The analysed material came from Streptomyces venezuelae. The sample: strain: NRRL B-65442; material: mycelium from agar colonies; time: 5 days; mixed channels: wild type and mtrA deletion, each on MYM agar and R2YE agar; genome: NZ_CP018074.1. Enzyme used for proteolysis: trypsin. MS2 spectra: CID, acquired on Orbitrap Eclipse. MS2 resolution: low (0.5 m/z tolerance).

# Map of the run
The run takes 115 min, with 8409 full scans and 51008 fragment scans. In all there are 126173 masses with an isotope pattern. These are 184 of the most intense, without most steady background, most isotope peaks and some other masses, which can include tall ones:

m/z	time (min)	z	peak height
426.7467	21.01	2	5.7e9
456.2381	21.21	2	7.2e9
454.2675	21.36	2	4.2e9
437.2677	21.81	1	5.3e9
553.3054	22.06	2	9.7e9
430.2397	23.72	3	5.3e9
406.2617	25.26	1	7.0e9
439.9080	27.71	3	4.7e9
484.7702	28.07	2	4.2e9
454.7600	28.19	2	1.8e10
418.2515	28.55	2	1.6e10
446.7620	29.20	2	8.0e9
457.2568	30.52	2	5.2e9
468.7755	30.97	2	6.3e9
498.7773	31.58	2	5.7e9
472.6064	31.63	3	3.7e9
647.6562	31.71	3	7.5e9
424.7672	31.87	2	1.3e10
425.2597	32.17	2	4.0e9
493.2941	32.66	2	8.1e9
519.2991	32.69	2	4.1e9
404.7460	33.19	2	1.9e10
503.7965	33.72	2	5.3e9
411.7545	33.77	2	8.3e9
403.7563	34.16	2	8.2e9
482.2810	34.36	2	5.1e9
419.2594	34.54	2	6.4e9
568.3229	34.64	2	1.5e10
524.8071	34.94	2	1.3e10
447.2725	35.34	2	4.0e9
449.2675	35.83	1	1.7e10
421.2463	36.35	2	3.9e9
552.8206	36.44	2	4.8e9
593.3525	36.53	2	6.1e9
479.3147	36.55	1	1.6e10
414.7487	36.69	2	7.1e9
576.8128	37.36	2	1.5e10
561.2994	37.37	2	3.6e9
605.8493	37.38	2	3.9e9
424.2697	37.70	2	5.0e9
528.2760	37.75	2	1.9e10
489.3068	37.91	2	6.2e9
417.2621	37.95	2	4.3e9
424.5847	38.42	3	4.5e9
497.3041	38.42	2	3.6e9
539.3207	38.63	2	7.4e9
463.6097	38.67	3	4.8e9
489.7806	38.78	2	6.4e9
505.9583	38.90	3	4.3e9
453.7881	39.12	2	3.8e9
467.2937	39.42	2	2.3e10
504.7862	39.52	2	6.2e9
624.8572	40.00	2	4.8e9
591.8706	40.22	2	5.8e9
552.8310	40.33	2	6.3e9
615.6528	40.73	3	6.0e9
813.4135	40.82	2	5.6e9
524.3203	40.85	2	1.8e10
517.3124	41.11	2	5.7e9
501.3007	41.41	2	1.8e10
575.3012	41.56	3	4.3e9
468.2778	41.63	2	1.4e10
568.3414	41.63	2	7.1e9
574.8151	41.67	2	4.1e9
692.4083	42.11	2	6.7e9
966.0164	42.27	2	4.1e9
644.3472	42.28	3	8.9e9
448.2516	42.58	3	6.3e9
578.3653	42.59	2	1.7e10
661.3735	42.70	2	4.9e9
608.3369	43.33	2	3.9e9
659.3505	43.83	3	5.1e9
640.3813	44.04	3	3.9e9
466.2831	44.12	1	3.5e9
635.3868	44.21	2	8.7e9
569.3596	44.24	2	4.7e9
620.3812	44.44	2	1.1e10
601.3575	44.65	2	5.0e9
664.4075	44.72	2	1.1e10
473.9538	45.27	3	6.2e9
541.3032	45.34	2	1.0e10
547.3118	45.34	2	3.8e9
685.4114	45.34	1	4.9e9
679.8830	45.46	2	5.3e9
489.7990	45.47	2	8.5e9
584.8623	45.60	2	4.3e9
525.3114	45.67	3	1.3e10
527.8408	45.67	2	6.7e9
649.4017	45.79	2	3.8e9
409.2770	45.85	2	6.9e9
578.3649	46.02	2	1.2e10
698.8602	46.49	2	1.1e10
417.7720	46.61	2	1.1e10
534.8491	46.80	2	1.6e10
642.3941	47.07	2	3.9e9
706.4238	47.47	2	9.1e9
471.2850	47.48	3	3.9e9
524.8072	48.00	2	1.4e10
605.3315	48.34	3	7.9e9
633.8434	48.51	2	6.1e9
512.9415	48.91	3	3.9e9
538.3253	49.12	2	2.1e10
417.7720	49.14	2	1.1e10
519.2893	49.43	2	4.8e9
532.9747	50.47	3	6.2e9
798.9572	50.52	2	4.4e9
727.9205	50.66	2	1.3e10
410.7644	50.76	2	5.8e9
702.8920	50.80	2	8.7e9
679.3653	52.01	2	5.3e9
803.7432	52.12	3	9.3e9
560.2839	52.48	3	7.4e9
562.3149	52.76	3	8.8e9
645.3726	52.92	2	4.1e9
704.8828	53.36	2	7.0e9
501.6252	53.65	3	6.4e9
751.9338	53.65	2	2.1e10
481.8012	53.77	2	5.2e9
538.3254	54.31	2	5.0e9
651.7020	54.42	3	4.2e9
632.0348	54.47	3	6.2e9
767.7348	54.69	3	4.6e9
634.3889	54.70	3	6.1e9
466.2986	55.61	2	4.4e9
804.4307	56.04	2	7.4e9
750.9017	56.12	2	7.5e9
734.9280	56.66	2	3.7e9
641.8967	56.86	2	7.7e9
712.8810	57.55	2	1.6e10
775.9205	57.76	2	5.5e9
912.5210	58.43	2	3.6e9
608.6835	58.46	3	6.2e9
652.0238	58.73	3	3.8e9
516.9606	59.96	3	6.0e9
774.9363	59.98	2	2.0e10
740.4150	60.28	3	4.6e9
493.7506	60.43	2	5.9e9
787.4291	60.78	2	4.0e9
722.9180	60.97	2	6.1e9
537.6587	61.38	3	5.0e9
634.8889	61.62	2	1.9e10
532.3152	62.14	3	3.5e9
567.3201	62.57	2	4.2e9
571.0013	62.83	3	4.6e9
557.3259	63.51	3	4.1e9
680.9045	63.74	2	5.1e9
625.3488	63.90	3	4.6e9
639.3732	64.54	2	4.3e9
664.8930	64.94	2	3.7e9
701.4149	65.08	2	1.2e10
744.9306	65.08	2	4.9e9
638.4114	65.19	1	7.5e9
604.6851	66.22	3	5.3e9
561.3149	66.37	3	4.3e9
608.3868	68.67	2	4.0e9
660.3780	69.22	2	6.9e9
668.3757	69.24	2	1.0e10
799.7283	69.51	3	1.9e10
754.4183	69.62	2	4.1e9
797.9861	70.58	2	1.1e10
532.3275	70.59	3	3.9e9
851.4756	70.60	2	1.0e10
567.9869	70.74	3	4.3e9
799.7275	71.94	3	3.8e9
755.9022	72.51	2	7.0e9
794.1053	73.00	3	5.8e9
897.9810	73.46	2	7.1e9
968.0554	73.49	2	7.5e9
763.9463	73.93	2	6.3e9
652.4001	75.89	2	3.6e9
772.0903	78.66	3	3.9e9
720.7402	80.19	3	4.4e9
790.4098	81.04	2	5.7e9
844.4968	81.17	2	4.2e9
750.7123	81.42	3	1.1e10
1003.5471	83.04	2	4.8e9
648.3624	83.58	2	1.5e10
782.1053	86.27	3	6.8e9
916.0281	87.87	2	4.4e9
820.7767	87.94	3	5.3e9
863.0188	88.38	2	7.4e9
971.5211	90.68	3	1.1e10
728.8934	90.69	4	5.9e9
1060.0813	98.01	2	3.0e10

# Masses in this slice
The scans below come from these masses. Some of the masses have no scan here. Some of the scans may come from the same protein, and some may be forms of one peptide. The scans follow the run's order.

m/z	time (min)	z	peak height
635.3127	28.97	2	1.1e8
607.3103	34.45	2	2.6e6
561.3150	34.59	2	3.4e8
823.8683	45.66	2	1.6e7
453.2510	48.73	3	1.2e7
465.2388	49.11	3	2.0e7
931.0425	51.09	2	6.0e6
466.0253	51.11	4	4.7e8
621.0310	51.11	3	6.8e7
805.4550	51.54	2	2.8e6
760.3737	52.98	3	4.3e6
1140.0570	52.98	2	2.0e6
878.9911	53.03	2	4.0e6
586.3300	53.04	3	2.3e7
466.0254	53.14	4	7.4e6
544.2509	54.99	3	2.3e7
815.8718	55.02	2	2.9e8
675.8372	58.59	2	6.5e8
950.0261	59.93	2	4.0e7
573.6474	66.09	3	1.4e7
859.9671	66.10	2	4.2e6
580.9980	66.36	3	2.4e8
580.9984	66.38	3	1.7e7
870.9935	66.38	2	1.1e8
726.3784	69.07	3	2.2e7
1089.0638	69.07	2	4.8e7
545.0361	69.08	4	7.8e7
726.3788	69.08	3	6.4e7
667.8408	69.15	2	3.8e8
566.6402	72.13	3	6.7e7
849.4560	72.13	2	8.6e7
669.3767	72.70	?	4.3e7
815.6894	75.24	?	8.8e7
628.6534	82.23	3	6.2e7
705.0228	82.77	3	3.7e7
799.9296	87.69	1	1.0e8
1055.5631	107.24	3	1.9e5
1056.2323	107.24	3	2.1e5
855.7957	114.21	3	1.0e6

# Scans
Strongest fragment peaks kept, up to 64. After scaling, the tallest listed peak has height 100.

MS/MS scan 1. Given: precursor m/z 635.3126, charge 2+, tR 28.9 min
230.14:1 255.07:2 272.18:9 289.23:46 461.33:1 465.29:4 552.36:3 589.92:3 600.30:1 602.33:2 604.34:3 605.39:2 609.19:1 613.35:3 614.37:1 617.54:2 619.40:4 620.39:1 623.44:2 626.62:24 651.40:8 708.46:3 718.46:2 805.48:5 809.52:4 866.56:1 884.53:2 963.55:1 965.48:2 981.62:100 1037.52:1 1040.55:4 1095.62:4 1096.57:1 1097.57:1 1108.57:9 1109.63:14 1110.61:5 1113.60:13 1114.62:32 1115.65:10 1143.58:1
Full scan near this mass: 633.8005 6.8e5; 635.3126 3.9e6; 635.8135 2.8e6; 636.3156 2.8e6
Peak assignments: 289.23 = y2, 619.40 = y6, 805.48 = y8, 465.29 = b1, 552.36 = b2, 651.40 = b3, 708.46 = b4, 981.62 = b7, 1095.62 = b8, 272.18 = y2-NH3, 963.55 = b7-H2O, 623.44 = a3, 626.62 = precursor-H2O(2+), 620.39 = y6 M+1, 1096.57 = b8 M+1
Possible sequences:
- (tmtpro)-C(cam)SVGSGENR | 80%

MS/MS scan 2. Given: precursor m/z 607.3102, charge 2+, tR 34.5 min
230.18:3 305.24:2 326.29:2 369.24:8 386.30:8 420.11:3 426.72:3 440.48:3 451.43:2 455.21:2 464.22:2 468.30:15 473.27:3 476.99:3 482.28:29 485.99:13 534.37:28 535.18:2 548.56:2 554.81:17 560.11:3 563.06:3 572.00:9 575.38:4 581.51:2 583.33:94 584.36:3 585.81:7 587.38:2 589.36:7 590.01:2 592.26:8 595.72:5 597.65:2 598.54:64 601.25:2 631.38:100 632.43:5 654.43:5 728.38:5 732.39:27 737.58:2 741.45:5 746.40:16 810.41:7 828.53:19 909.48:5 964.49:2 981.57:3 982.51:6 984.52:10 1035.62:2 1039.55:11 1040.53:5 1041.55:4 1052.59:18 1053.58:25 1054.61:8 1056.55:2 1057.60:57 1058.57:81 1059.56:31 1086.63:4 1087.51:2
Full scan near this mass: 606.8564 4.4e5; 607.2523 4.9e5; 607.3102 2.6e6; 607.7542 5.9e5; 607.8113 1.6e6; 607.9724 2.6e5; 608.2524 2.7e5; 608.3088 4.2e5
Peak assignments: 386.30 = y4, 473.27 = y5, 631.38 = y7, 746.40 = y8, 468.30 = b1, 583.33 = b2, 654.43 = b3, 741.45 = b4, 828.53 = b5, 982.51 = b7, 1039.55 = b8, 369.24 = y4-NH3, 455.21 = y5-H2O, 728.38 = y8-H2O, 810.41 = b5-H2O, 964.49 = b7-H2O, 440.48 = a1, 598.54 = precursor-H2O(2+), 584.36 = b2 M+1, 632.43 = y7 M+1, 1040.53 = b8 M+1
Possible sequences:
- (tmtpro)-YDASSPGGR | 99%

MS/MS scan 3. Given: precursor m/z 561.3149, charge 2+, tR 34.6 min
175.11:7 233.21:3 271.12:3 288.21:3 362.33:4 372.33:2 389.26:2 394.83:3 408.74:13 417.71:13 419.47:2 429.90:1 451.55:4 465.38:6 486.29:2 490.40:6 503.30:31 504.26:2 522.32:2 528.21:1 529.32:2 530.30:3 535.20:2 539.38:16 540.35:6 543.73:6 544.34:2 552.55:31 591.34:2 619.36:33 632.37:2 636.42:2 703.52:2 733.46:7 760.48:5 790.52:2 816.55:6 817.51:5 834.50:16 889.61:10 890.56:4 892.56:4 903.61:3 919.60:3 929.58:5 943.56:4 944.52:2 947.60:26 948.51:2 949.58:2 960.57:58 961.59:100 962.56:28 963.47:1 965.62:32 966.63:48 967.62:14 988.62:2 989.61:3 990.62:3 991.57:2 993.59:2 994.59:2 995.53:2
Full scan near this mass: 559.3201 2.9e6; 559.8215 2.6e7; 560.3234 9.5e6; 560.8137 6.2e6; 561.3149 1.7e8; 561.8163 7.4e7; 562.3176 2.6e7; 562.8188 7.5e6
Peak assignments: 175.11 = y1, 288.21 = y2, 503.30 = y4, 760.48 = y7, 362.33 = b1, 490.40 = b3, 619.36 = b4, 733.46 = b5, 834.50 = b6, 947.60 = b7, 486.29 = y4-NH3, 816.55 = b6-H2O, 929.58 = b7-H2O, 919.60 = a7, 552.55 = precursor-H2O(2+), 504.26 = y4 M+1, 948.51 = b7 M+1
Possible sequences:
- (tmtpro)-GGAENTLR | 99%

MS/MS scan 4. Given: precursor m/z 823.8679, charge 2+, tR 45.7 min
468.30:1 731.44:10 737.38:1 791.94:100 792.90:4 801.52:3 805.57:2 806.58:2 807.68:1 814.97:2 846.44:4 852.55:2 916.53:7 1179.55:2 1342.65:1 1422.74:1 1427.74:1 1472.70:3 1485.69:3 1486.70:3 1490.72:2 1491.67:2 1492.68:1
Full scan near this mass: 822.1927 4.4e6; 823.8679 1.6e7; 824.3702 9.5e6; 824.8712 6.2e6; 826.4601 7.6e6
Peak assignments: 731.44 = y5, 846.44 = y6, 1179.55 = y9, 801.52 = b4, 916.53 = b5, 1472.70 = b9, 814.97 = precursor-H2O(2+)
Possible sequences:
- (tmtpro)-YAM(ox)DDYTYER | 90%

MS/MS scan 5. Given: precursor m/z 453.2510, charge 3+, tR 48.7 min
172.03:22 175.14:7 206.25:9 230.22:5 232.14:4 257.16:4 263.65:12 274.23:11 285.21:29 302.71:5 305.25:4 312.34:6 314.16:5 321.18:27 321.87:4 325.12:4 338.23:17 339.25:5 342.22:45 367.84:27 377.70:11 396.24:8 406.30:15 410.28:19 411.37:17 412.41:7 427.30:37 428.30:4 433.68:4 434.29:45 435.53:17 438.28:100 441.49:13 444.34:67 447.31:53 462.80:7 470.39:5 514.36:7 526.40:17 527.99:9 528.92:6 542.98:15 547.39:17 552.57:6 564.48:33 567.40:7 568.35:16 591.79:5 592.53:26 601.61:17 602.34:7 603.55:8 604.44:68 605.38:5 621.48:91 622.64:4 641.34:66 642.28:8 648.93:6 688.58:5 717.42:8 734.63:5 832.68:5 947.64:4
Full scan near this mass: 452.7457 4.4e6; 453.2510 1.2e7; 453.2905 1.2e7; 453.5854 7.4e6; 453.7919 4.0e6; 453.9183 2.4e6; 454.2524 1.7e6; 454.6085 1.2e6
Peak assignments: 175.14 = y1, 274.23 = y2, 206.25 = y3(2+), 526.40 = y4, 263.65 = y4(2+), 641.34 = y5, 321.18 = y5(2+), 377.70 = y6(2+), 462.80 = y8(2+), 434.29 = b1, 547.39 = b2, 604.44 = b3, 717.42 = b4, 947.64 = b6, 542.98 = b7(2+), 592.53 = b8(2+), 406.30 = a1 or y7(2+), 447.31 = precursor-H2O(3+), 605.38 = b3 M+1, 642.28 = y5 M+1
Possible sequences:
- (tmtpro)-ELGIDDHVR | 99%

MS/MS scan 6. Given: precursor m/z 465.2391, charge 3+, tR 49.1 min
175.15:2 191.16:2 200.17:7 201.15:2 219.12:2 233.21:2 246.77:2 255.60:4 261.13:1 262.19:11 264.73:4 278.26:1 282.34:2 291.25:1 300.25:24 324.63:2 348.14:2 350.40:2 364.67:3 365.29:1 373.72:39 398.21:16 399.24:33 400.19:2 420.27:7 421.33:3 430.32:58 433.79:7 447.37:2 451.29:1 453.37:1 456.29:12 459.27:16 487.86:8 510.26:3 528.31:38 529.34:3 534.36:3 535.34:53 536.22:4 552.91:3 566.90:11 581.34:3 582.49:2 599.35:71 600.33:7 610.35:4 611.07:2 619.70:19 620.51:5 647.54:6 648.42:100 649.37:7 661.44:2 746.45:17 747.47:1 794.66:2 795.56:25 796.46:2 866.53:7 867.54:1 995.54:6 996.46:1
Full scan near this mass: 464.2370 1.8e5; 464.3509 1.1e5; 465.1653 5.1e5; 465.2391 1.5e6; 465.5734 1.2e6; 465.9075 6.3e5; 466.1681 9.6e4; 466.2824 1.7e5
Peak assignments: 262.19 = y2, 399.24 = y3, 200.17 = y3(2+), 528.31 = y4, 264.73 = y4(2+), 599.35 = y5, 300.25 = y5(2+), 746.45 = y6, 373.72 = y6(2+), 430.32 = y7(2+), 487.86 = y8(2+), 420.27 = b1, 535.34 = b2, 648.42 = b3, 795.56 = b4, 398.21 = b4(2+), 866.53 = b5, 433.79 = b5(2+), 995.54 = b6, 566.90 = b7(2+), 610.35 = b8(2+), 510.26 = y4-H2O, 581.34 = y5-H2O, 459.27 = precursor-H2O(3+), 400.19 = y3 M+1, 529.34 = y4 M+1, 536.22 = b2 M+1, 600.33 = y5 M+1, 649.37 = b3 M+1, 747.47 = y6 M+1, 796.46 = b4 M+1, 867.54 = b5 M+1, 996.46 = b6 M+1
Possible sequences:
- (tmtpro)-DDLFAEHSR | 99%

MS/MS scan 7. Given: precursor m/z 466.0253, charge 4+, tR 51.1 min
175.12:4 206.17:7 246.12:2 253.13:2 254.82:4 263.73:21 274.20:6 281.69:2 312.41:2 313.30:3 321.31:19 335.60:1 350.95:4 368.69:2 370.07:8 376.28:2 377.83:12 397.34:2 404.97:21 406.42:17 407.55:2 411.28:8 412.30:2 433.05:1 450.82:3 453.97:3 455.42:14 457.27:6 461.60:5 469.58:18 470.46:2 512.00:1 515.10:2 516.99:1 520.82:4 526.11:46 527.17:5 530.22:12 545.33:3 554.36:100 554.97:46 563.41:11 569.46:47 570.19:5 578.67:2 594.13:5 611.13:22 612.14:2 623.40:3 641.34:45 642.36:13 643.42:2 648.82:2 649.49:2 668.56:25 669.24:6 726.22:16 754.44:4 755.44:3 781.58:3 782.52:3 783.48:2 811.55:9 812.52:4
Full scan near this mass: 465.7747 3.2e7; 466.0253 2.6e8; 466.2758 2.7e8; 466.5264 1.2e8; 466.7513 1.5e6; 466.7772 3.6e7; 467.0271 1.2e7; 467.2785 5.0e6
Compared with scan 5, the neutral mass is about 503.34 Da heavier. The peaks in common include that scan's y1, y2, y3(2+), y4(2+), y5, y5(2+) and y6(2+).
Peak assignments: 175.12 = y1, 274.20 = y2, 411.28 = y3, 206.17 = y3(2+), 263.73 = y4(2+), 641.34 = y5, 321.31 = y5(2+), 754.44 = y6, 377.83 = y6(2+), 811.55 = y7, 406.42 = y7(2+), 376.28 = b1, 404.97 = b2(2+), 469.58 = b3(2+), 554.36 = b5(2+), 611.13 = b6(2+), 668.56 = b7(2+), 726.22 = b8(2+), 530.22 = b9(3+), 563.41 = b10(3+), 526.11 = b4(2+) or y4, 412.30 = y3 M+1, 642.36 = y5 M+1, 755.44 = y6 M+1, 812.52 = y7 M+1
Possible sequences:
- (tmtpro)-AK(tmtpro)ELGIDDHVR | 99%

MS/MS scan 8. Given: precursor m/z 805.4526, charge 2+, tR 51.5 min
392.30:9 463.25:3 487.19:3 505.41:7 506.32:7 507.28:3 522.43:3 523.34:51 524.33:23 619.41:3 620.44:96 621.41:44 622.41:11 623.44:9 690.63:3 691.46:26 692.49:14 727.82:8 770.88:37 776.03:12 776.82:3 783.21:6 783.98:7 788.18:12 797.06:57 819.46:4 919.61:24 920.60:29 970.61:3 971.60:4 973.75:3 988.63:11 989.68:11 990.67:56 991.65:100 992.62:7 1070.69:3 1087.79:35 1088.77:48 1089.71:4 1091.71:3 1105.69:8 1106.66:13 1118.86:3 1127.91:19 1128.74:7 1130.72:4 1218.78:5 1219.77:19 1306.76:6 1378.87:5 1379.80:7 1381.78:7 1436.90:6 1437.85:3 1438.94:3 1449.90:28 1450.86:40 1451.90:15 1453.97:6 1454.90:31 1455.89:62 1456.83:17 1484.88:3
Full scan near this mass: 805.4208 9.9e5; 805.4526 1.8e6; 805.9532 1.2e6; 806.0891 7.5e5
Peak assignments: 523.34 = y5, 622.41 = y6, 919.61 = y9, 990.67 = y10, 1105.69 = y11, 1218.78 = y12, 392.30 = b1, 505.41 = b2, 620.44 = b3, 691.46 = b4, 988.63 = b7, 1087.79 = b8, 1378.87 = b11, 506.32 = y5-NH3, 970.61 = b7-H2O, 971.60 = b7-NH3, 1070.69 = b8-NH3, 507.28 = y5-NH3 M+1, 524.33 = y5 M+1, 621.41 = b3 M+1, 692.49 = b4 M+1
Possible sequences:
- (tmtpro)-SLDAPTVVPGHGR | 99%

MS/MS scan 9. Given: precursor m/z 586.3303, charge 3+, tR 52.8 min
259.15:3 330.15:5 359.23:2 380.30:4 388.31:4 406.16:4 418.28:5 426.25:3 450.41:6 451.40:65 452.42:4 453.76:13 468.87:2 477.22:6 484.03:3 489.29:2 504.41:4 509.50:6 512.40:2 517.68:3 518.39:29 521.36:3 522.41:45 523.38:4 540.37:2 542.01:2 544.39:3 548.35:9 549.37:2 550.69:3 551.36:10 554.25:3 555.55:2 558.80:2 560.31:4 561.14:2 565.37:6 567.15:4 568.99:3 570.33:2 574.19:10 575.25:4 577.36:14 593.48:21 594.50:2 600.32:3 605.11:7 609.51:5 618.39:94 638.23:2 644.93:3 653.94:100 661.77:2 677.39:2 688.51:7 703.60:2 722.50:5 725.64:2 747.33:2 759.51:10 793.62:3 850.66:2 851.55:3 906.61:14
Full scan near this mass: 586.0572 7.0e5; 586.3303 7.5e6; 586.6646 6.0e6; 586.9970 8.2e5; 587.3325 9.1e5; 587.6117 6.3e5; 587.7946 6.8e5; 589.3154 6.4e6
Peak assignments: 451.40 = y1, 522.41 = y2, 593.48 = y3, 722.50 = y4, 851.55 = y5, 418.28 = b1, 688.51 = b4, 759.51 = b5, 906.61 = b6, 453.76 = b6(2+), 518.39 = b7(2+), 618.39 = b9(2+), 653.94 = b10(2+), 504.41 = y2-H2O, 452.42 = y1 M+1, 523.38 = y2 M+1, 594.50 = y3 M+1
Possible sequences:
- (tmtpro)-IAAQAM(ox)EEAAK(tmtpro) | 99%

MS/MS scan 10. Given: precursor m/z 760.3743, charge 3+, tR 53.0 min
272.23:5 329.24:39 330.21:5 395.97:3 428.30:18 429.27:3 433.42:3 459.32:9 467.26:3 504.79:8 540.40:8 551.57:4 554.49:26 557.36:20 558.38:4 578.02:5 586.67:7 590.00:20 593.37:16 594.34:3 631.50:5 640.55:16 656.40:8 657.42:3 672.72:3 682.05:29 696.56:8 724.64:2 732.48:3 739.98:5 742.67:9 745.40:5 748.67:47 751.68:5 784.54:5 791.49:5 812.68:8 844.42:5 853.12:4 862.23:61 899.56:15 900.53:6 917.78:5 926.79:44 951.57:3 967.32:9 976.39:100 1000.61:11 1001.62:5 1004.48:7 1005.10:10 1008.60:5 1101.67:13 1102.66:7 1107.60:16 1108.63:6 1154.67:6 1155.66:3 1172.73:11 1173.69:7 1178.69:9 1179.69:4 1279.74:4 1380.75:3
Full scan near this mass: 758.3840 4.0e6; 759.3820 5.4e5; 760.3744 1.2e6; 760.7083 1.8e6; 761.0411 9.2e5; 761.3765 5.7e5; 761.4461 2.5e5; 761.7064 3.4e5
Peak assignments: 272.23 = y2, 329.24 = y3, 428.30 = y4, 557.36 = y5, 656.40 = y6, 784.54 = y7, 899.56 = y8, 1000.61 = y9, 1101.67 = y10, 551.57 = y10(2+), 1172.73 = y11, 433.42 = b2, 593.37 = b3, 791.49 = b5, 951.57 = b6, 1008.60 = b7, 1107.60 = b8, 554.49 = b8(2+), 1178.69 = b9, 590.00 = b9(2+), 1279.74 = b10, 640.55 = b10(2+), 1380.75 = b11, 748.67 = b12(2+), 812.68 = b13(2+), 862.23 = b14(2+), 926.79 = b15(2+), 976.39 = b16(2+), 1004.48 = b17(2+), 540.40 = y5-NH3, 1154.67 = y11-H2O, 631.50 = b10-H2O(2+), 682.05 = b11-H2O(2+), 853.12 = b14-H2O(2+), 967.32 = b16-H2O(2+), 429.27 = y4 M+1, 558.38 = y5 M+1, 594.34 = b3 M+1, 657.42 = y6 M+1, 900.53 = y8 M+1, 1001.62 = y9 M+1, 1102.66 = y10 M+1, 1108.63 = b8 M+1, 1173.69 = y11 M+1, 1179.69 = b9 M+1
Possible sequences:
- (tmtpro)-GAC(cam)PTC(cam)GVATTDQVEVGPR | 99%

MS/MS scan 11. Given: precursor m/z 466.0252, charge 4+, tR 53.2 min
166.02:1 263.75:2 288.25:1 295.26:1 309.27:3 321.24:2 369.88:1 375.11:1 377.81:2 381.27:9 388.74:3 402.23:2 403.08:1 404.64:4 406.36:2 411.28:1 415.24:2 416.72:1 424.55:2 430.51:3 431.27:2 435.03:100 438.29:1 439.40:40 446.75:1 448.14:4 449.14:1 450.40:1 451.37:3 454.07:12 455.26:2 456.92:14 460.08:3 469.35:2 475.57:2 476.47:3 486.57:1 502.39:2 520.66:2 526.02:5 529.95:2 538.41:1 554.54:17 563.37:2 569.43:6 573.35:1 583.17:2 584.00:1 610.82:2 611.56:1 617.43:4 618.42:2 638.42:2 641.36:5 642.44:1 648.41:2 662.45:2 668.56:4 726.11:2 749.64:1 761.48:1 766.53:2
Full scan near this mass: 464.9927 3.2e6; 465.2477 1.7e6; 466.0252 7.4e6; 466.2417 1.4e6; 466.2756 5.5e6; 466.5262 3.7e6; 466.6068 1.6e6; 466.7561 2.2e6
The same precursor as scan 7, but 2 min later. Recurring here: scan 7's b3(2+), b5(2+), b7(2+), y4(2+), y5, y5(2+) and y7(2+).
Peak assignments: 263.75 = y4(2+), 641.36 = y5, 321.24 = y5(2+), 406.36 = y7(2+), 469.35 = b3(2+), 554.54 = b5(2+), 668.56 = b7(2+), 454.07 = y8-H2O(2+) or y8-NH3(2+), 642.44 = y5 M+1
Possible sequences:
- (tmtpro)-AK(tmtpro)ELGIDDHVR | 99%

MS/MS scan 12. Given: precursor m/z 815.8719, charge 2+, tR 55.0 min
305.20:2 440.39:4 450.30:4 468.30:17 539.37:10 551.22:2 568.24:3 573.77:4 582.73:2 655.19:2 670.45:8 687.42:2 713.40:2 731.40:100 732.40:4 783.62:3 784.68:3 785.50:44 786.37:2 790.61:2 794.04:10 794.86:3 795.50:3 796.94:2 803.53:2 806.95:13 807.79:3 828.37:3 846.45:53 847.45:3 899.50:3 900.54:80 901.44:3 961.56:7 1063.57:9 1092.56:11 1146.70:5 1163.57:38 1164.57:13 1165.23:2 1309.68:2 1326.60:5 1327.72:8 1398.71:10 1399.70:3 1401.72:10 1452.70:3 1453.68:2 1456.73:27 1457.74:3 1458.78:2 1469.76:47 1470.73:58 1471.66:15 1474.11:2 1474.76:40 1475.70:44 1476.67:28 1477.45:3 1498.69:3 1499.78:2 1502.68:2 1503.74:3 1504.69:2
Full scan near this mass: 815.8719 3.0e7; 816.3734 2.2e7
Relative to scan 4, the neutral mass is about 15.99 Da lighter. Shared peaks include scan 4's y5 and y6. Shifted by that mass: that scan's b4 to 785.50, b5 to 900.54, b9 to 1456.73, y9 to 1163.57.
Peak assignments: 568.24 = y4, 731.40 = y5, 846.45 = y6, 961.56 = y7, 1092.56 = y8, 1163.57 = y9, 468.30 = b1, 539.37 = b2, 670.45 = b3, 785.50 = b4, 900.54 = b5, 1063.57 = b6, 1327.72 = b8, 1456.73 = b9, 450.30 = y3-NH3, 713.40 = y5-H2O, 828.37 = y6-H2O, 1146.70 = b7-H2O, 1309.68 = b8-H2O, 440.39 = a1, 806.95 = precursor-H2O(2+), 732.40 = y5 M+1, 786.37 = b4 M+1, 847.45 = y6 M+1, 901.44 = b5 M+1, 1457.74 = b9 M+1
Possible sequences:
- (tmtpro)-YAMDDYTYER | 99%

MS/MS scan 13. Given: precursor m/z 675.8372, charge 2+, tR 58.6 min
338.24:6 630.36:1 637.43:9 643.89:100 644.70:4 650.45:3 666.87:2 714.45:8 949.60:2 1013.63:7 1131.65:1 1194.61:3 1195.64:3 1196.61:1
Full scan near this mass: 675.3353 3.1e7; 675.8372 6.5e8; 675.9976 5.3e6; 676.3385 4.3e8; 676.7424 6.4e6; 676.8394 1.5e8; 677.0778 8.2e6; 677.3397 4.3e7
Peak assignments: 338.24 = y2, 637.43 = y5, 714.45 = b3, 1013.63 = b6, 666.87 = precursor-H2O(2+)
Possible sequences:
- (tmtpro)-M(ox)FDGIEYR | 90%

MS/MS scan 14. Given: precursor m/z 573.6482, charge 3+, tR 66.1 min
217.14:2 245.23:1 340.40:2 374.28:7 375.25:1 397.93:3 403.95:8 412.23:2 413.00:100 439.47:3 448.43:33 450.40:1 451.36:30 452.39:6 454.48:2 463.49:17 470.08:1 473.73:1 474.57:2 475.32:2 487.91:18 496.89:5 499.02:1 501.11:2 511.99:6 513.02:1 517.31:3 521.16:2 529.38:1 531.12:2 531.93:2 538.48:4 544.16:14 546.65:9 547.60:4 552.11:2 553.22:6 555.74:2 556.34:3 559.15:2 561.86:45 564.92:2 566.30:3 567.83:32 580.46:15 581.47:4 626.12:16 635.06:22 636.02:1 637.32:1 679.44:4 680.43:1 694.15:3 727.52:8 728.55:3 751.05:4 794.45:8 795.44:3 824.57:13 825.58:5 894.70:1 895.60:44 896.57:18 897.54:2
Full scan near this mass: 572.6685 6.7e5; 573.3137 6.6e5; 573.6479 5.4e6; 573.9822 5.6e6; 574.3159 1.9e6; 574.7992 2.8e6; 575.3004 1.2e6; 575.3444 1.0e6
Peak assignments: 451.36 = y1, 580.46 = y2, 727.52 = y3, 824.57 = y4, 413.00 = y4(2+), 463.49 = y5(2+), 566.30 = b2, 679.44 = b3, 794.45 = b4, 397.93 = b4(2+), 895.60 = b5, 448.43 = b5(2+), 496.89 = b6(2+), 635.06 = b8(2+), 403.95 = y4-H2O(2+), 487.91 = b6-H2O(2+), 626.12 = b8-H2O(2+), 567.83 = precursor-H2O(3+), 452.39 = y1 M+1, 581.47 = y2 M+1, 680.43 = b3 M+1, 728.55 = y3 M+1, 795.44 = b4 M+1, 825.58 = y4 M+1, 896.57 = b5 M+1
Possible sequences:
- (tmtpro)-NM(ox)LDTPFEK(tmtpro) | 99%

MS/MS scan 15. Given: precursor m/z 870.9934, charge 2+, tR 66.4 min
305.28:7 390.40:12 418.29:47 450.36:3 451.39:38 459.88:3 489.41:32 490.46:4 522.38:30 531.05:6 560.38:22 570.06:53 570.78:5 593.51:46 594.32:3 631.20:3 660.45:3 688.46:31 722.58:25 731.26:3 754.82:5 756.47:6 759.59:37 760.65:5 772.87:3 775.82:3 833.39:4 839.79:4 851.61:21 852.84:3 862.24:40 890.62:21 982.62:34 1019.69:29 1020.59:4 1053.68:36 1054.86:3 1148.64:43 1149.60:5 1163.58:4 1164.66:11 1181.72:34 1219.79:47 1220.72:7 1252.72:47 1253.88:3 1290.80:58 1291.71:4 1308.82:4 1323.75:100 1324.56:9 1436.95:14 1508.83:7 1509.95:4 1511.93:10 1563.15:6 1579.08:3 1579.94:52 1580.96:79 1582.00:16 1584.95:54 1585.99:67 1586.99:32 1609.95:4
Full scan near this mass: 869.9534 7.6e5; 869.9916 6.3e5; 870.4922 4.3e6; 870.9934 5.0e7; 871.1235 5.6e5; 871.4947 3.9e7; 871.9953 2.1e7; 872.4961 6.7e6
Relative to scan 9, this peptide measures about 16.00 Da lighter. Recurring here: that scan's b1, b4, b5, y1, y2, y3, y4 and y5. Shifted by that mass: that scan's b6 to 890.62.
Peak assignments: 451.39 = y1, 522.38 = y2, 593.51 = y3, 722.58 = y4, 851.61 = y5, 982.62 = y6, 1053.68 = y7, 1181.72 = y8, 1252.72 = y9, 1323.75 = y10, 418.29 = b1, 489.41 = b2, 560.38 = b3, 688.46 = b4, 759.59 = b5, 890.62 = b6, 1019.69 = b7, 1148.64 = b8, 1219.79 = b9, 1290.80 = b10, 1164.66 = y8-NH3, 390.40 = a1, 660.45 = a4, 862.24 = precursor-H2O(2+), 490.46 = b2 M+1, 594.32 = y3 M+1, 760.65 = b5 M+1, 1020.59 = b7 M+1, 1054.86 = y7 M+1, 1149.60 = b8 M+1, 1220.72 = b9 M+1, 1253.88 = y9 M+1, 1291.71 = b10 M+1, 1324.56 = y10 M+1
Possible sequences:
- (tmtpro)-IAAQAMEEAAK(tmtpro) | 99%

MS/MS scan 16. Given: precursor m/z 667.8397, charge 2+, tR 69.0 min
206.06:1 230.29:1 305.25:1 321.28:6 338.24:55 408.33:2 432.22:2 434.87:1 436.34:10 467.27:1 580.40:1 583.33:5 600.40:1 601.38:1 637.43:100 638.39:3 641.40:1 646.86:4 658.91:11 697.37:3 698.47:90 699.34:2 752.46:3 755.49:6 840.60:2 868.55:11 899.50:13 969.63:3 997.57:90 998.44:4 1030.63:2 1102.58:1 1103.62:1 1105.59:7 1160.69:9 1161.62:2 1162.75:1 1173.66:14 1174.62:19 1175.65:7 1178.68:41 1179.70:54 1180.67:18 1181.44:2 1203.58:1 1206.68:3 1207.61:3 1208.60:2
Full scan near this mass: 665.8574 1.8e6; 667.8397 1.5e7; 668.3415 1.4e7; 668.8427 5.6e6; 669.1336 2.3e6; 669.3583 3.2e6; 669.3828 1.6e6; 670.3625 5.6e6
Relative to scan 13, this peptide measures about 16.00 Da lighter. Recurring here: scan 13's y2 and y5. Shifted by that mass: that scan's b3 to 698.47, b6 to 997.57.
Peak assignments: 338.24 = y2, 467.27 = y3, 637.43 = y5, 752.46 = y6, 899.50 = y7, 436.34 = b1, 583.33 = b2, 698.47 = b3, 755.49 = b4, 868.55 = b5, 997.57 = b6, 1160.69 = b7, 321.28 = y2-NH3, 408.33 = a1, 840.60 = a5, 969.63 = a6, 658.91 = precursor-H2O(2+), 638.39 = y5 M+1, 699.34 = b3 M+1, 998.44 = b6 M+1, 1161.62 = b7 M+1
Possible sequences:
- (tmtpro)-MFDGIEYR | 99%

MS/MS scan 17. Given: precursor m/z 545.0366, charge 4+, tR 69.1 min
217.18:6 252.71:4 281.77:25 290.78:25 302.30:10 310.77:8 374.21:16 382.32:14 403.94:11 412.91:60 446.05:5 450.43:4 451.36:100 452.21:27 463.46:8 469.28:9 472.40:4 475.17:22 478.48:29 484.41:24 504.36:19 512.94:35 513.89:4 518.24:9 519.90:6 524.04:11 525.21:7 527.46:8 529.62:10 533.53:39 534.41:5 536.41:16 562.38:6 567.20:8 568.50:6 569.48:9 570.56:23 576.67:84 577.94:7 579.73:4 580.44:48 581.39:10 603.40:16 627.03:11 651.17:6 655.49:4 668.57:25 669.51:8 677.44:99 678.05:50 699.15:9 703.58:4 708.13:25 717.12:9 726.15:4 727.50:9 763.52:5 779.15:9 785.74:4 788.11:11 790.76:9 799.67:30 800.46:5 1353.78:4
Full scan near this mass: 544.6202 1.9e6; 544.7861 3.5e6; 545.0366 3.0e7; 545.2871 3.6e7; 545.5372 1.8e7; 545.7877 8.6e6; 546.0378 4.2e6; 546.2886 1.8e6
Against scan 14, this peptide measures about 458.19 Da heavier. Recurring here: scan 14's y1, y2, y3, y4(2+) and y5(2+). Moved by the same mass, divided by the ion's charge: that scan's b4(2+) to 627.03 (b8(2+) here), b5 to 1353.78 (b9 here), b5(2+) to 677.44 (b9(2+) here), b6(2+) to 726.15 (b10(2+) here).
Peak assignments: 451.36 = y1, 580.44 = y2, 290.78 = y2(2+), 727.50 = y3, 412.91 = y4(2+), 463.46 = y5(2+), 651.17 = y8(2+), 708.13 = y9(2+), 788.11 = y10(2+), 504.36 = b2, 603.40 = b3, 302.30 = b3(2+), 763.52 = b4, 382.32 = b4(2+), 512.94 = b6(2+), 569.48 = b7(2+), 627.03 = b8(2+), 1353.78 = b9, 677.44 = b9(2+), 726.15 = b10(2+), 799.67 = b11(2+), 562.38 = y2-H2O, 568.50 = y7-H2O(2+), 779.15 = y10-H2O(2+), 668.57 = b9-H2O(2+), 717.12 = b10-H2O(2+), 452.21 = y1 M+1, 581.39 = y2 M+1
Possible sequences:
- (tmtpro)-AQVC(cam)NM(ox)LDTPFEK(tmtpro) | 99%

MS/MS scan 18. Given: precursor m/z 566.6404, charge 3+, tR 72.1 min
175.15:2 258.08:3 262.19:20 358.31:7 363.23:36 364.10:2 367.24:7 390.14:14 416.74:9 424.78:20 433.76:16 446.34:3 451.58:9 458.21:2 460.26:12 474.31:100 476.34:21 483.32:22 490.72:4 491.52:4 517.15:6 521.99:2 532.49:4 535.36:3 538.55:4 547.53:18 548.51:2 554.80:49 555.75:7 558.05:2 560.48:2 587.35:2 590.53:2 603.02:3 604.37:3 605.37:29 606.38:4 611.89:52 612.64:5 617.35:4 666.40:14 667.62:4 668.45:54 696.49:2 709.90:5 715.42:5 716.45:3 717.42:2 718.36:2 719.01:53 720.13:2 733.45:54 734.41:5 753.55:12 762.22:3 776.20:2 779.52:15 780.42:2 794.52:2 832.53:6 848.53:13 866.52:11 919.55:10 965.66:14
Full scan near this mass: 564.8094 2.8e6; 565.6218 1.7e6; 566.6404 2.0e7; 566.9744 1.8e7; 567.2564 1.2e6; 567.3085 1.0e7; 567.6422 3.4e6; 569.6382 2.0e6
Peak assignments: 175.15 = y1, 262.19 = y2, 363.23 = y3, 476.34 = y4, 605.37 = y5, 733.45 = y6, 367.24 = y6(2+), 832.53 = y7, 416.74 = y7(2+), 919.55 = y8, 460.26 = y8(2+), 535.36 = b2, 666.40 = b3, 779.52 = b4, 866.52 = b5, 433.76 = b5(2+), 965.66 = b6, 483.32 = b6(2+), 547.53 = b7(2+), 611.89 = b8(2+), 668.45 = b9(2+), 719.01 = b10(2+), 587.35 = y5-H2O, 715.42 = y6-H2O, 848.53 = b5-H2O, 474.31 = b6-H2O(2+), 709.90 = b10-H2O(2+), 753.55 = b11-H2O(2+), 364.10 = y3 M+1, 606.38 = y5 M+1, 734.41 = y6 M+1, 780.42 = b4 M+1
Possible sequences:
- (tmtpro)-TEMLSVQELTSR | 99%

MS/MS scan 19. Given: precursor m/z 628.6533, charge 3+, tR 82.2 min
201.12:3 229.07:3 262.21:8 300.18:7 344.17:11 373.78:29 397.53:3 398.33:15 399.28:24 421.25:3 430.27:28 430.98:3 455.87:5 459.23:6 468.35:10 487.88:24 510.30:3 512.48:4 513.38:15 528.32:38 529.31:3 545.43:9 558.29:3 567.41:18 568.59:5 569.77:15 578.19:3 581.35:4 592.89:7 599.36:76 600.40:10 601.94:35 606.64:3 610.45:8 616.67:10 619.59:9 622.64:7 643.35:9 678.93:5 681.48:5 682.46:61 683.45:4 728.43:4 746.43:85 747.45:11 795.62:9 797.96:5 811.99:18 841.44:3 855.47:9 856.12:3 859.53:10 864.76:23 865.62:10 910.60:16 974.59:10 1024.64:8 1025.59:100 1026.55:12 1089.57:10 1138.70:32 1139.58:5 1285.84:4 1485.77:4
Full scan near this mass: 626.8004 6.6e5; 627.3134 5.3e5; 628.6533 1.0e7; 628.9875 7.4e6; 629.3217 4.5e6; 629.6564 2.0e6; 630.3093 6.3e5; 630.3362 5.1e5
Compared with scan 6, the neutral mass is about 490.24 Da heavier. Shared peaks include scan 6's y3, y4, y5, y5(2+), y6, y6(2+), y7(2+) and y8(2+). Moved by the same mass, divided by the ion's charge: that scan's b1 to 910.60 (b5 here), b2 to 1025.59 (b6 here), b3 to 1138.70 (b7 here), b4 to 1285.84 (b8 here), b4(2+) to 643.35 (b8(2+) here).
Peak assignments: 262.21 = y2, 399.28 = y3, 528.32 = y4, 599.36 = y5, 300.18 = y5(2+), 746.43 = y6, 373.78 = y6(2+), 859.53 = y7, 430.27 = y7(2+), 974.59 = y8, 487.88 = y8(2+), 1089.57 = y9, 545.43 = y9(2+), 601.94 = y10(2+), 468.35 = b1, 567.41 = b2, 682.46 = b3, 795.62 = b4, 398.33 = b4(2+), 910.60 = b5, 1025.59 = b6, 513.38 = b6(2+), 1138.70 = b7, 569.77 = b7(2+), 1285.84 = b8, 643.35 = b8(2+), 678.93 = b9(2+), 1485.77 = b10, 811.99 = b11(2+), 855.47 = b12(2+), 510.30 = y4-H2O, 581.35 = y5-H2O, 728.43 = y6-H2O, 841.44 = y7-H2O, 421.25 = y7-H2O(2+), 592.89 = y10-H2O(2+), 529.31 = y4 M+1, 568.59 = b2 M+1, 600.40 = y5 M+1, 683.45 = b3 M+1, 747.45 = y6 M+1, 1026.55 = b6 M+1, 1139.58 = b7 M+1
Possible sequences:
- (tmtpro)-YVDLDDLFAEHSR | 99%

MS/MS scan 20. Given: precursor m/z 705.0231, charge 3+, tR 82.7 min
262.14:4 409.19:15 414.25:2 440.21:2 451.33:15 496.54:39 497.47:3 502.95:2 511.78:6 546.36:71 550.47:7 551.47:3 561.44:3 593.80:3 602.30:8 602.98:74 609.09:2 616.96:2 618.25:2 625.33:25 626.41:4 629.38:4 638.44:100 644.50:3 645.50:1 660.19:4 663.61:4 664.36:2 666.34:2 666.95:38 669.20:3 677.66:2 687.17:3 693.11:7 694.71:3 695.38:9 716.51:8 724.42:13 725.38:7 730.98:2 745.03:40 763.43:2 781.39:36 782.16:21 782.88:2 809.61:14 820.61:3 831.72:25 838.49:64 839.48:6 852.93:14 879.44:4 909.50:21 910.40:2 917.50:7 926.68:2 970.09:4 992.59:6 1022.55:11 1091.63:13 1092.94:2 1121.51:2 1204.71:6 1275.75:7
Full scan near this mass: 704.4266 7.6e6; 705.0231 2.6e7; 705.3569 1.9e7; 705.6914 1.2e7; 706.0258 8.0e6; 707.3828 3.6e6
Peak assignments: 262.14 = y2, 409.19 = y3, 625.33 = y5, 724.42 = y6, 781.39 = y7, 838.49 = y8, 909.50 = y9, 1022.55 = y10, 511.78 = y10(2+), 561.44 = y11(2+), 879.44 = b5, 992.59 = b6, 1091.63 = b7, 546.36 = b7(2+), 1204.71 = b8, 602.98 = b8(2+), 1275.75 = b9, 638.44 = b9(2+), 666.95 = b10(2+), 695.38 = b11(2+), 745.03 = b12(2+), 809.61 = b13(2+), 926.68 = b15(2+), 970.09 = b16(2+), 763.43 = y7-H2O, 730.98 = y14-H2O(2+), 629.38 = b9-H2O(2+), 917.50 = b15-H2O(2+), 626.41 = y5 M+1, 725.38 = y6 M+1, 839.48 = y8 M+1, 910.40 = y9 M+1
Possible sequences:
- (tmtpro)-SGWEDLVLAGGVESM(ox)SR | 99%

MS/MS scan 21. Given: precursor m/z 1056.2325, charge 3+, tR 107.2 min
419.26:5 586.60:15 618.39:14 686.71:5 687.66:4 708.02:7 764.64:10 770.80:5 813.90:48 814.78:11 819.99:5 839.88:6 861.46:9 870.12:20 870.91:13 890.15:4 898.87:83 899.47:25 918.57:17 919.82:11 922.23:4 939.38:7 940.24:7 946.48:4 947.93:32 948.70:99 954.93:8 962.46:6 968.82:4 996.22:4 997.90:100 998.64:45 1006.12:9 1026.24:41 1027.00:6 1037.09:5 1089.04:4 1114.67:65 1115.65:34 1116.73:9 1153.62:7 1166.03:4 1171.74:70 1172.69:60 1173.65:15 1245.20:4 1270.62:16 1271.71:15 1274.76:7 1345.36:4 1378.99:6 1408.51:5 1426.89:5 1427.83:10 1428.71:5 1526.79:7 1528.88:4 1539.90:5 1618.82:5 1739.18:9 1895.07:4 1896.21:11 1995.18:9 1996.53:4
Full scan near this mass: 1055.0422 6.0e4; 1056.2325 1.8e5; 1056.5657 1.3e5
Peak assignments: 618.39 = y6, 861.46 = y8, 918.57 = y9, 1114.67 = y11, 1171.74 = y12, 586.60 = y12(2+), 1270.62 = y13, 1426.89 = y15, 1539.90 = y16, 770.80 = y16(2+), 819.99 = y17(2+), 419.26 = b1, 686.71 = b4, 1526.79 = b12, 1739.18 = b14, 870.12 = b14(2+), 898.87 = b15(2+), 1895.07 = b16, 947.93 = b16(2+), 997.90 = b17(2+), 1026.24 = b18(2+), 1153.62 = y12-H2O, 939.38 = b16-H2O(2+), 1115.65 = y11 M+1, 1172.69 = y12 M+1, 1271.71 = y13 M+1
Possible sequences:
- (tmtpro)-NPGLDPATIDDIVLGVVGPVGDQGSDIAR isolated at M+2 | 85%
- (tmtpro)-N(deam)PGLDPATIDDIVLGVVGPVGDQGSDIAR isolated at M+1 | 5%
Either deamidation, or the instrument picked a heavier isotope.

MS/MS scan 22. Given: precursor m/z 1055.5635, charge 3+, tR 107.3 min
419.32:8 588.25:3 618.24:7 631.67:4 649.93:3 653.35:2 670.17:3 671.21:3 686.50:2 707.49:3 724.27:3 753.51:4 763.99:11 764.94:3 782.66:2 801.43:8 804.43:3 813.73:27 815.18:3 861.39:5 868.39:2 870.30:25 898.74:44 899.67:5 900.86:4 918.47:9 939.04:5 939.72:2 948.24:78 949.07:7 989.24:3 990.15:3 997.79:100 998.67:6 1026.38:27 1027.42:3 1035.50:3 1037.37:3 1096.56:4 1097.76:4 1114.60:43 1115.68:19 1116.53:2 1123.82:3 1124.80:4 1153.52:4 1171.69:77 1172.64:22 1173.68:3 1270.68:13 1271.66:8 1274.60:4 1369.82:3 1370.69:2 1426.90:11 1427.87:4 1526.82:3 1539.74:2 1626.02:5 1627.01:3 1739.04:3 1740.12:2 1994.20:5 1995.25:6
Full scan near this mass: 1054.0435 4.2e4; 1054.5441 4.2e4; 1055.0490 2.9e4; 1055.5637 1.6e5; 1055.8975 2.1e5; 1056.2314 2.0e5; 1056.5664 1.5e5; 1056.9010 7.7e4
Peak assignments: 618.24 = y6, 861.39 = y8, 918.47 = y9, 1114.60 = y11, 1171.69 = y12, 1270.68 = y13, 1369.82 = y14, 1426.90 = y15, 1539.74 = y16, 419.32 = b1, 686.50 = b4, 801.43 = b5, 1526.82 = b12, 763.99 = b12(2+), 1626.02 = b13, 813.73 = b13(2+), 1739.04 = b14, 870.30 = b14(2+), 948.24 = b16(2+), 1994.20 = b17, 997.79 = b17(2+), 1026.38 = b18(2+), 1096.56 = y11-H2O, 1153.52 = y12-H2O, 939.04 = b16-H2O(2+), 898.74 = b15(2+) or b6, 1115.68 = y11 M+1, 1172.64 = y12 M+1, 1271.66 = y13 M+1, 1370.69 = y14 M+1, 1427.87 = y15 M+1, 1627.01 = b13 M+1, 1740.12 = b14 M+1, 1995.25 = b17 M+1
Possible sequences:
- (tmtpro)-NPGLDPATIDDIVLGVVGPVGDQGSDIAR | 99%

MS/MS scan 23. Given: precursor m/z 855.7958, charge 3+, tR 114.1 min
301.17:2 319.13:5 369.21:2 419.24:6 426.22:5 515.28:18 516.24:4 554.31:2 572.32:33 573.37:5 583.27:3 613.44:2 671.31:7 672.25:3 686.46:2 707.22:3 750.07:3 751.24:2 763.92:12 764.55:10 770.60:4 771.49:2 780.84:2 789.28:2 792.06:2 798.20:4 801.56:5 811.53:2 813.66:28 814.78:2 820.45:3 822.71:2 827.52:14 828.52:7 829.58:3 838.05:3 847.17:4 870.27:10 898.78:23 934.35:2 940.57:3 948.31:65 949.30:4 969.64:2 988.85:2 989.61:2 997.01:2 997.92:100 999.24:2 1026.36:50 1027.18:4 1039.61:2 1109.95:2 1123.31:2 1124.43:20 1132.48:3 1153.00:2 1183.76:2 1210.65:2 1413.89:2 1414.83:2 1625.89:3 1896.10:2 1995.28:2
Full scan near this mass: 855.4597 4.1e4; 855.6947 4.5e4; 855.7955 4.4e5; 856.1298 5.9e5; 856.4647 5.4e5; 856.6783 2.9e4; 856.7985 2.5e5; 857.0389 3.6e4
Against scan 22, this peptide measures about 599.30 Da lighter. Shared peaks include that scan's b5, b12(2+), b13, b13(2+), b14(2+), b16(2+), b17(2+) and b18(2+). Shifted by that mass: scan 22's y9 to 319.13 (y3 here), y11 to 515.28 (y5 here), y12 to 572.32 (y6 here), y13 to 671.31 (y7 here), y14 to 770.60 (y8 here).
Peak assignments: 319.13 = y3, 515.28 = y5, 572.32 = y6, 671.31 = y7, 770.60 = y8, 827.52 = y9, 940.57 = y10, 1039.61 = y11, 419.24 = b1, 686.46 = b4, 801.56 = b5, 969.64 = b7, 1183.76 = b9, 1413.89 = b11, 763.92 = b12(2+), 1625.89 = b13, 813.66 = b13(2+), 870.27 = b14(2+), 898.78 = b15(2+), 948.31 = b16(2+), 997.92 = b17(2+), 1026.36 = b18(2+), 1124.43 = b20(2+), 554.31 = y6-H2O, 672.25 = y7 M+1, 771.49 = y8 M+1, 828.52 = y9 M+1, 1414.83 = b11 M+1
Possible sequences:
- (tmtpro)-NPGLDPATIDDIVLGVVGPVGDQ | 99%

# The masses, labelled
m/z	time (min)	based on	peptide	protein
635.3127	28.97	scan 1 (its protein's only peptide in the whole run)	(tmtpro)-C(cam)SVGSGENR (uncertain)	ARB-07466-like C-terminal domain-containing protein (A0A5P2ANX8), if the peptide is right (rests on one peptide)
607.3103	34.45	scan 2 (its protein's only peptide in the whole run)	(tmtpro)-YDASSPGGR	Secreted protein (A0A5P2AXB5) (rests on one peptide)
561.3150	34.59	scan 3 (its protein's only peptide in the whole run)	(tmtpro)-GGAENTLR	ABC-type xenobiotic transporter (A0A5P2DIY0) (rests on one peptide)
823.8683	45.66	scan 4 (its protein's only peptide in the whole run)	(tmtpro)-YAM(ox)DDYTYER	Aldehyde dehydrogenase (A0A5P2D176) (rests on one peptide)
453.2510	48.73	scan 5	(tmtpro)-ELGIDDHVR	Geranyl diphosphate 2-C-methyltransferase (A0A5P2B243)
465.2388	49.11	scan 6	(tmtpro)-DDLFAEHSR	Geranyl diphosphate 2-C-methyltransferase (A0A5P2B243)
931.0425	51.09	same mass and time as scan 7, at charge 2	(tmtpro)-AK(tmtpro)ELGIDDHVR	Geranyl diphosphate 2-C-methyltransferase (A0A5P2B243)
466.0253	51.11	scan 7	(tmtpro)-AK(tmtpro)ELGIDDHVR	Geranyl diphosphate 2-C-methyltransferase (A0A5P2B243)
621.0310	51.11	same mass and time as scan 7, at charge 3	(tmtpro)-AK(tmtpro)ELGIDDHVR	Geranyl diphosphate 2-C-methyltransferase (A0A5P2B243)
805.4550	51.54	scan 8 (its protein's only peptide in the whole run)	(tmtpro)-SLDAPTVVPGHGR	MBL fold metallo-hydrolase (A0A5P2AY10) (rests on one peptide)
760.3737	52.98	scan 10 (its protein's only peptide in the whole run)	(tmtpro)-GAC(cam)PTC(cam)GVATTDQVEVGPR	DNA-binding protein (A0A5P2B0Z8) (rests on one peptide)
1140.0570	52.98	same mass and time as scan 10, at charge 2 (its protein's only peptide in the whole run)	(tmtpro)-GAC(cam)PTC(cam)GVATTDQVEVGPR	DNA-binding protein (A0A5P2B0Z8) (rests on one peptide)
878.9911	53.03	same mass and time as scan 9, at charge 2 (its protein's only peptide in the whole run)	(tmtpro)-IAAQAM(ox)EEAAK(tmtpro)	map (rests on one peptide)
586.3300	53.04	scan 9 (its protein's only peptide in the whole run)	(tmtpro)-IAAQAM(ox)EEAAK(tmtpro)	map (rests on one peptide)
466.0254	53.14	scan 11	(tmtpro)-AK(tmtpro)ELGIDDHVR	Geranyl diphosphate 2-C-methyltransferase (A0A5P2B243)
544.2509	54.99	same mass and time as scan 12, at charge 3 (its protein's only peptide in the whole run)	(tmtpro)-YAMDDYTYER	Aldehyde dehydrogenase (A0A5P2D176) (rests on one peptide)
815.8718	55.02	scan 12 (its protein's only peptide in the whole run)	(tmtpro)-YAMDDYTYER	Aldehyde dehydrogenase (A0A5P2D176) (rests on one peptide)
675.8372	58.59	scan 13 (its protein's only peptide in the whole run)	(tmtpro)-M(ox)FDGIEYR	argF (rests on one peptide)
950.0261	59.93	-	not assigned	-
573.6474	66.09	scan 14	(tmtpro)-NM(ox)LDTPFEK(tmtpro)	Geranyl diphosphate 2-C-methyltransferase (A0A5P2B243)
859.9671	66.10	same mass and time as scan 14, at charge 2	(tmtpro)-NM(ox)LDTPFEK(tmtpro)	Geranyl diphosphate 2-C-methyltransferase (A0A5P2B243)
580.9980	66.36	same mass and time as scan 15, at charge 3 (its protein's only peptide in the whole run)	(tmtpro)-IAAQAMEEAAK(tmtpro)	map (rests on one peptide)
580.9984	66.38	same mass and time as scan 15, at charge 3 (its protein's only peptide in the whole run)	(tmtpro)-IAAQAMEEAAK(tmtpro)	map (rests on one peptide)
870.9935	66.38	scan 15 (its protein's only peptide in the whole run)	(tmtpro)-IAAQAMEEAAK(tmtpro)	map (rests on one peptide)
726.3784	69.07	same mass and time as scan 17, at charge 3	(tmtpro)-AQVC(cam)NM(ox)LDTPFEK(tmtpro)	Geranyl diphosphate 2-C-methyltransferase (A0A5P2B243)
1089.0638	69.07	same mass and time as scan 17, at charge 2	(tmtpro)-AQVC(cam)NM(ox)LDTPFEK(tmtpro)	Geranyl diphosphate 2-C-methyltransferase (A0A5P2B243)
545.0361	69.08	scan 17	(tmtpro)-AQVC(cam)NM(ox)LDTPFEK(tmtpro)	Geranyl diphosphate 2-C-methyltransferase (A0A5P2B243)
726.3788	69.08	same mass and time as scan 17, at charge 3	(tmtpro)-AQVC(cam)NM(ox)LDTPFEK(tmtpro)	Geranyl diphosphate 2-C-methyltransferase (A0A5P2B243)
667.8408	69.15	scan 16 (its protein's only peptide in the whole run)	(tmtpro)-MFDGIEYR	argF (rests on one peptide)
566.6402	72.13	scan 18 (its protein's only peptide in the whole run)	(tmtpro)-TEMLSVQELTSR	Helicase (A0A5P2DS73) (rests on one peptide)
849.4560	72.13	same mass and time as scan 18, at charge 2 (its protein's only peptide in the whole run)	(tmtpro)-TEMLSVQELTSR	Helicase (A0A5P2DS73) (rests on one peptide)
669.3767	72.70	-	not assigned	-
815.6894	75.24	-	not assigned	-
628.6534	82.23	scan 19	(tmtpro)-YVDLDDLFAEHSR	Geranyl diphosphate 2-C-methyltransferase (A0A5P2B243)
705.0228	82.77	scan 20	(tmtpro)-SGWEDLVLAGGVESM(ox)SR	Acetyl-CoA C-acetyltransferase (A0A5P2DSR4)
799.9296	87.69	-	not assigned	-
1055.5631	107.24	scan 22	(tmtpro)-NPGLDPATIDDIVLGVVGPVGDQGSDIAR	Acetyl-CoA C-acetyltransferase (A0A5P2DSR4)
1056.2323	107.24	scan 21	(tmtpro)-NPGLDPATIDDIVLGVVGPVGDQGSDIAR isolated at M+2	Acetyl-CoA C-acetyltransferase (A0A5P2DSR4)
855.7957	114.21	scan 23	(tmtpro)-NPGLDPATIDDIVLGVVGPVGDQ	Acetyl-CoA C-acetyltransferase (A0A5P2DSR4)

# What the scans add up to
- Scans 5, 6, 7, 11, 14, 17 and 19: 6 peptides of Geranyl diphosphate 2-C-methyltransferase (DEJ46_37380, A0A5P2B243). These scans cover residues 146-169 and 183-195 of its 298 residues.
- Scans 20, 21, 22 and 23: 3 peptides of Acetyl-CoA C-acetyltransferase (DEJ51_28210, A0A5P2DSR4). These scans cover residues 44-72 and 109-125 of its 404 residues.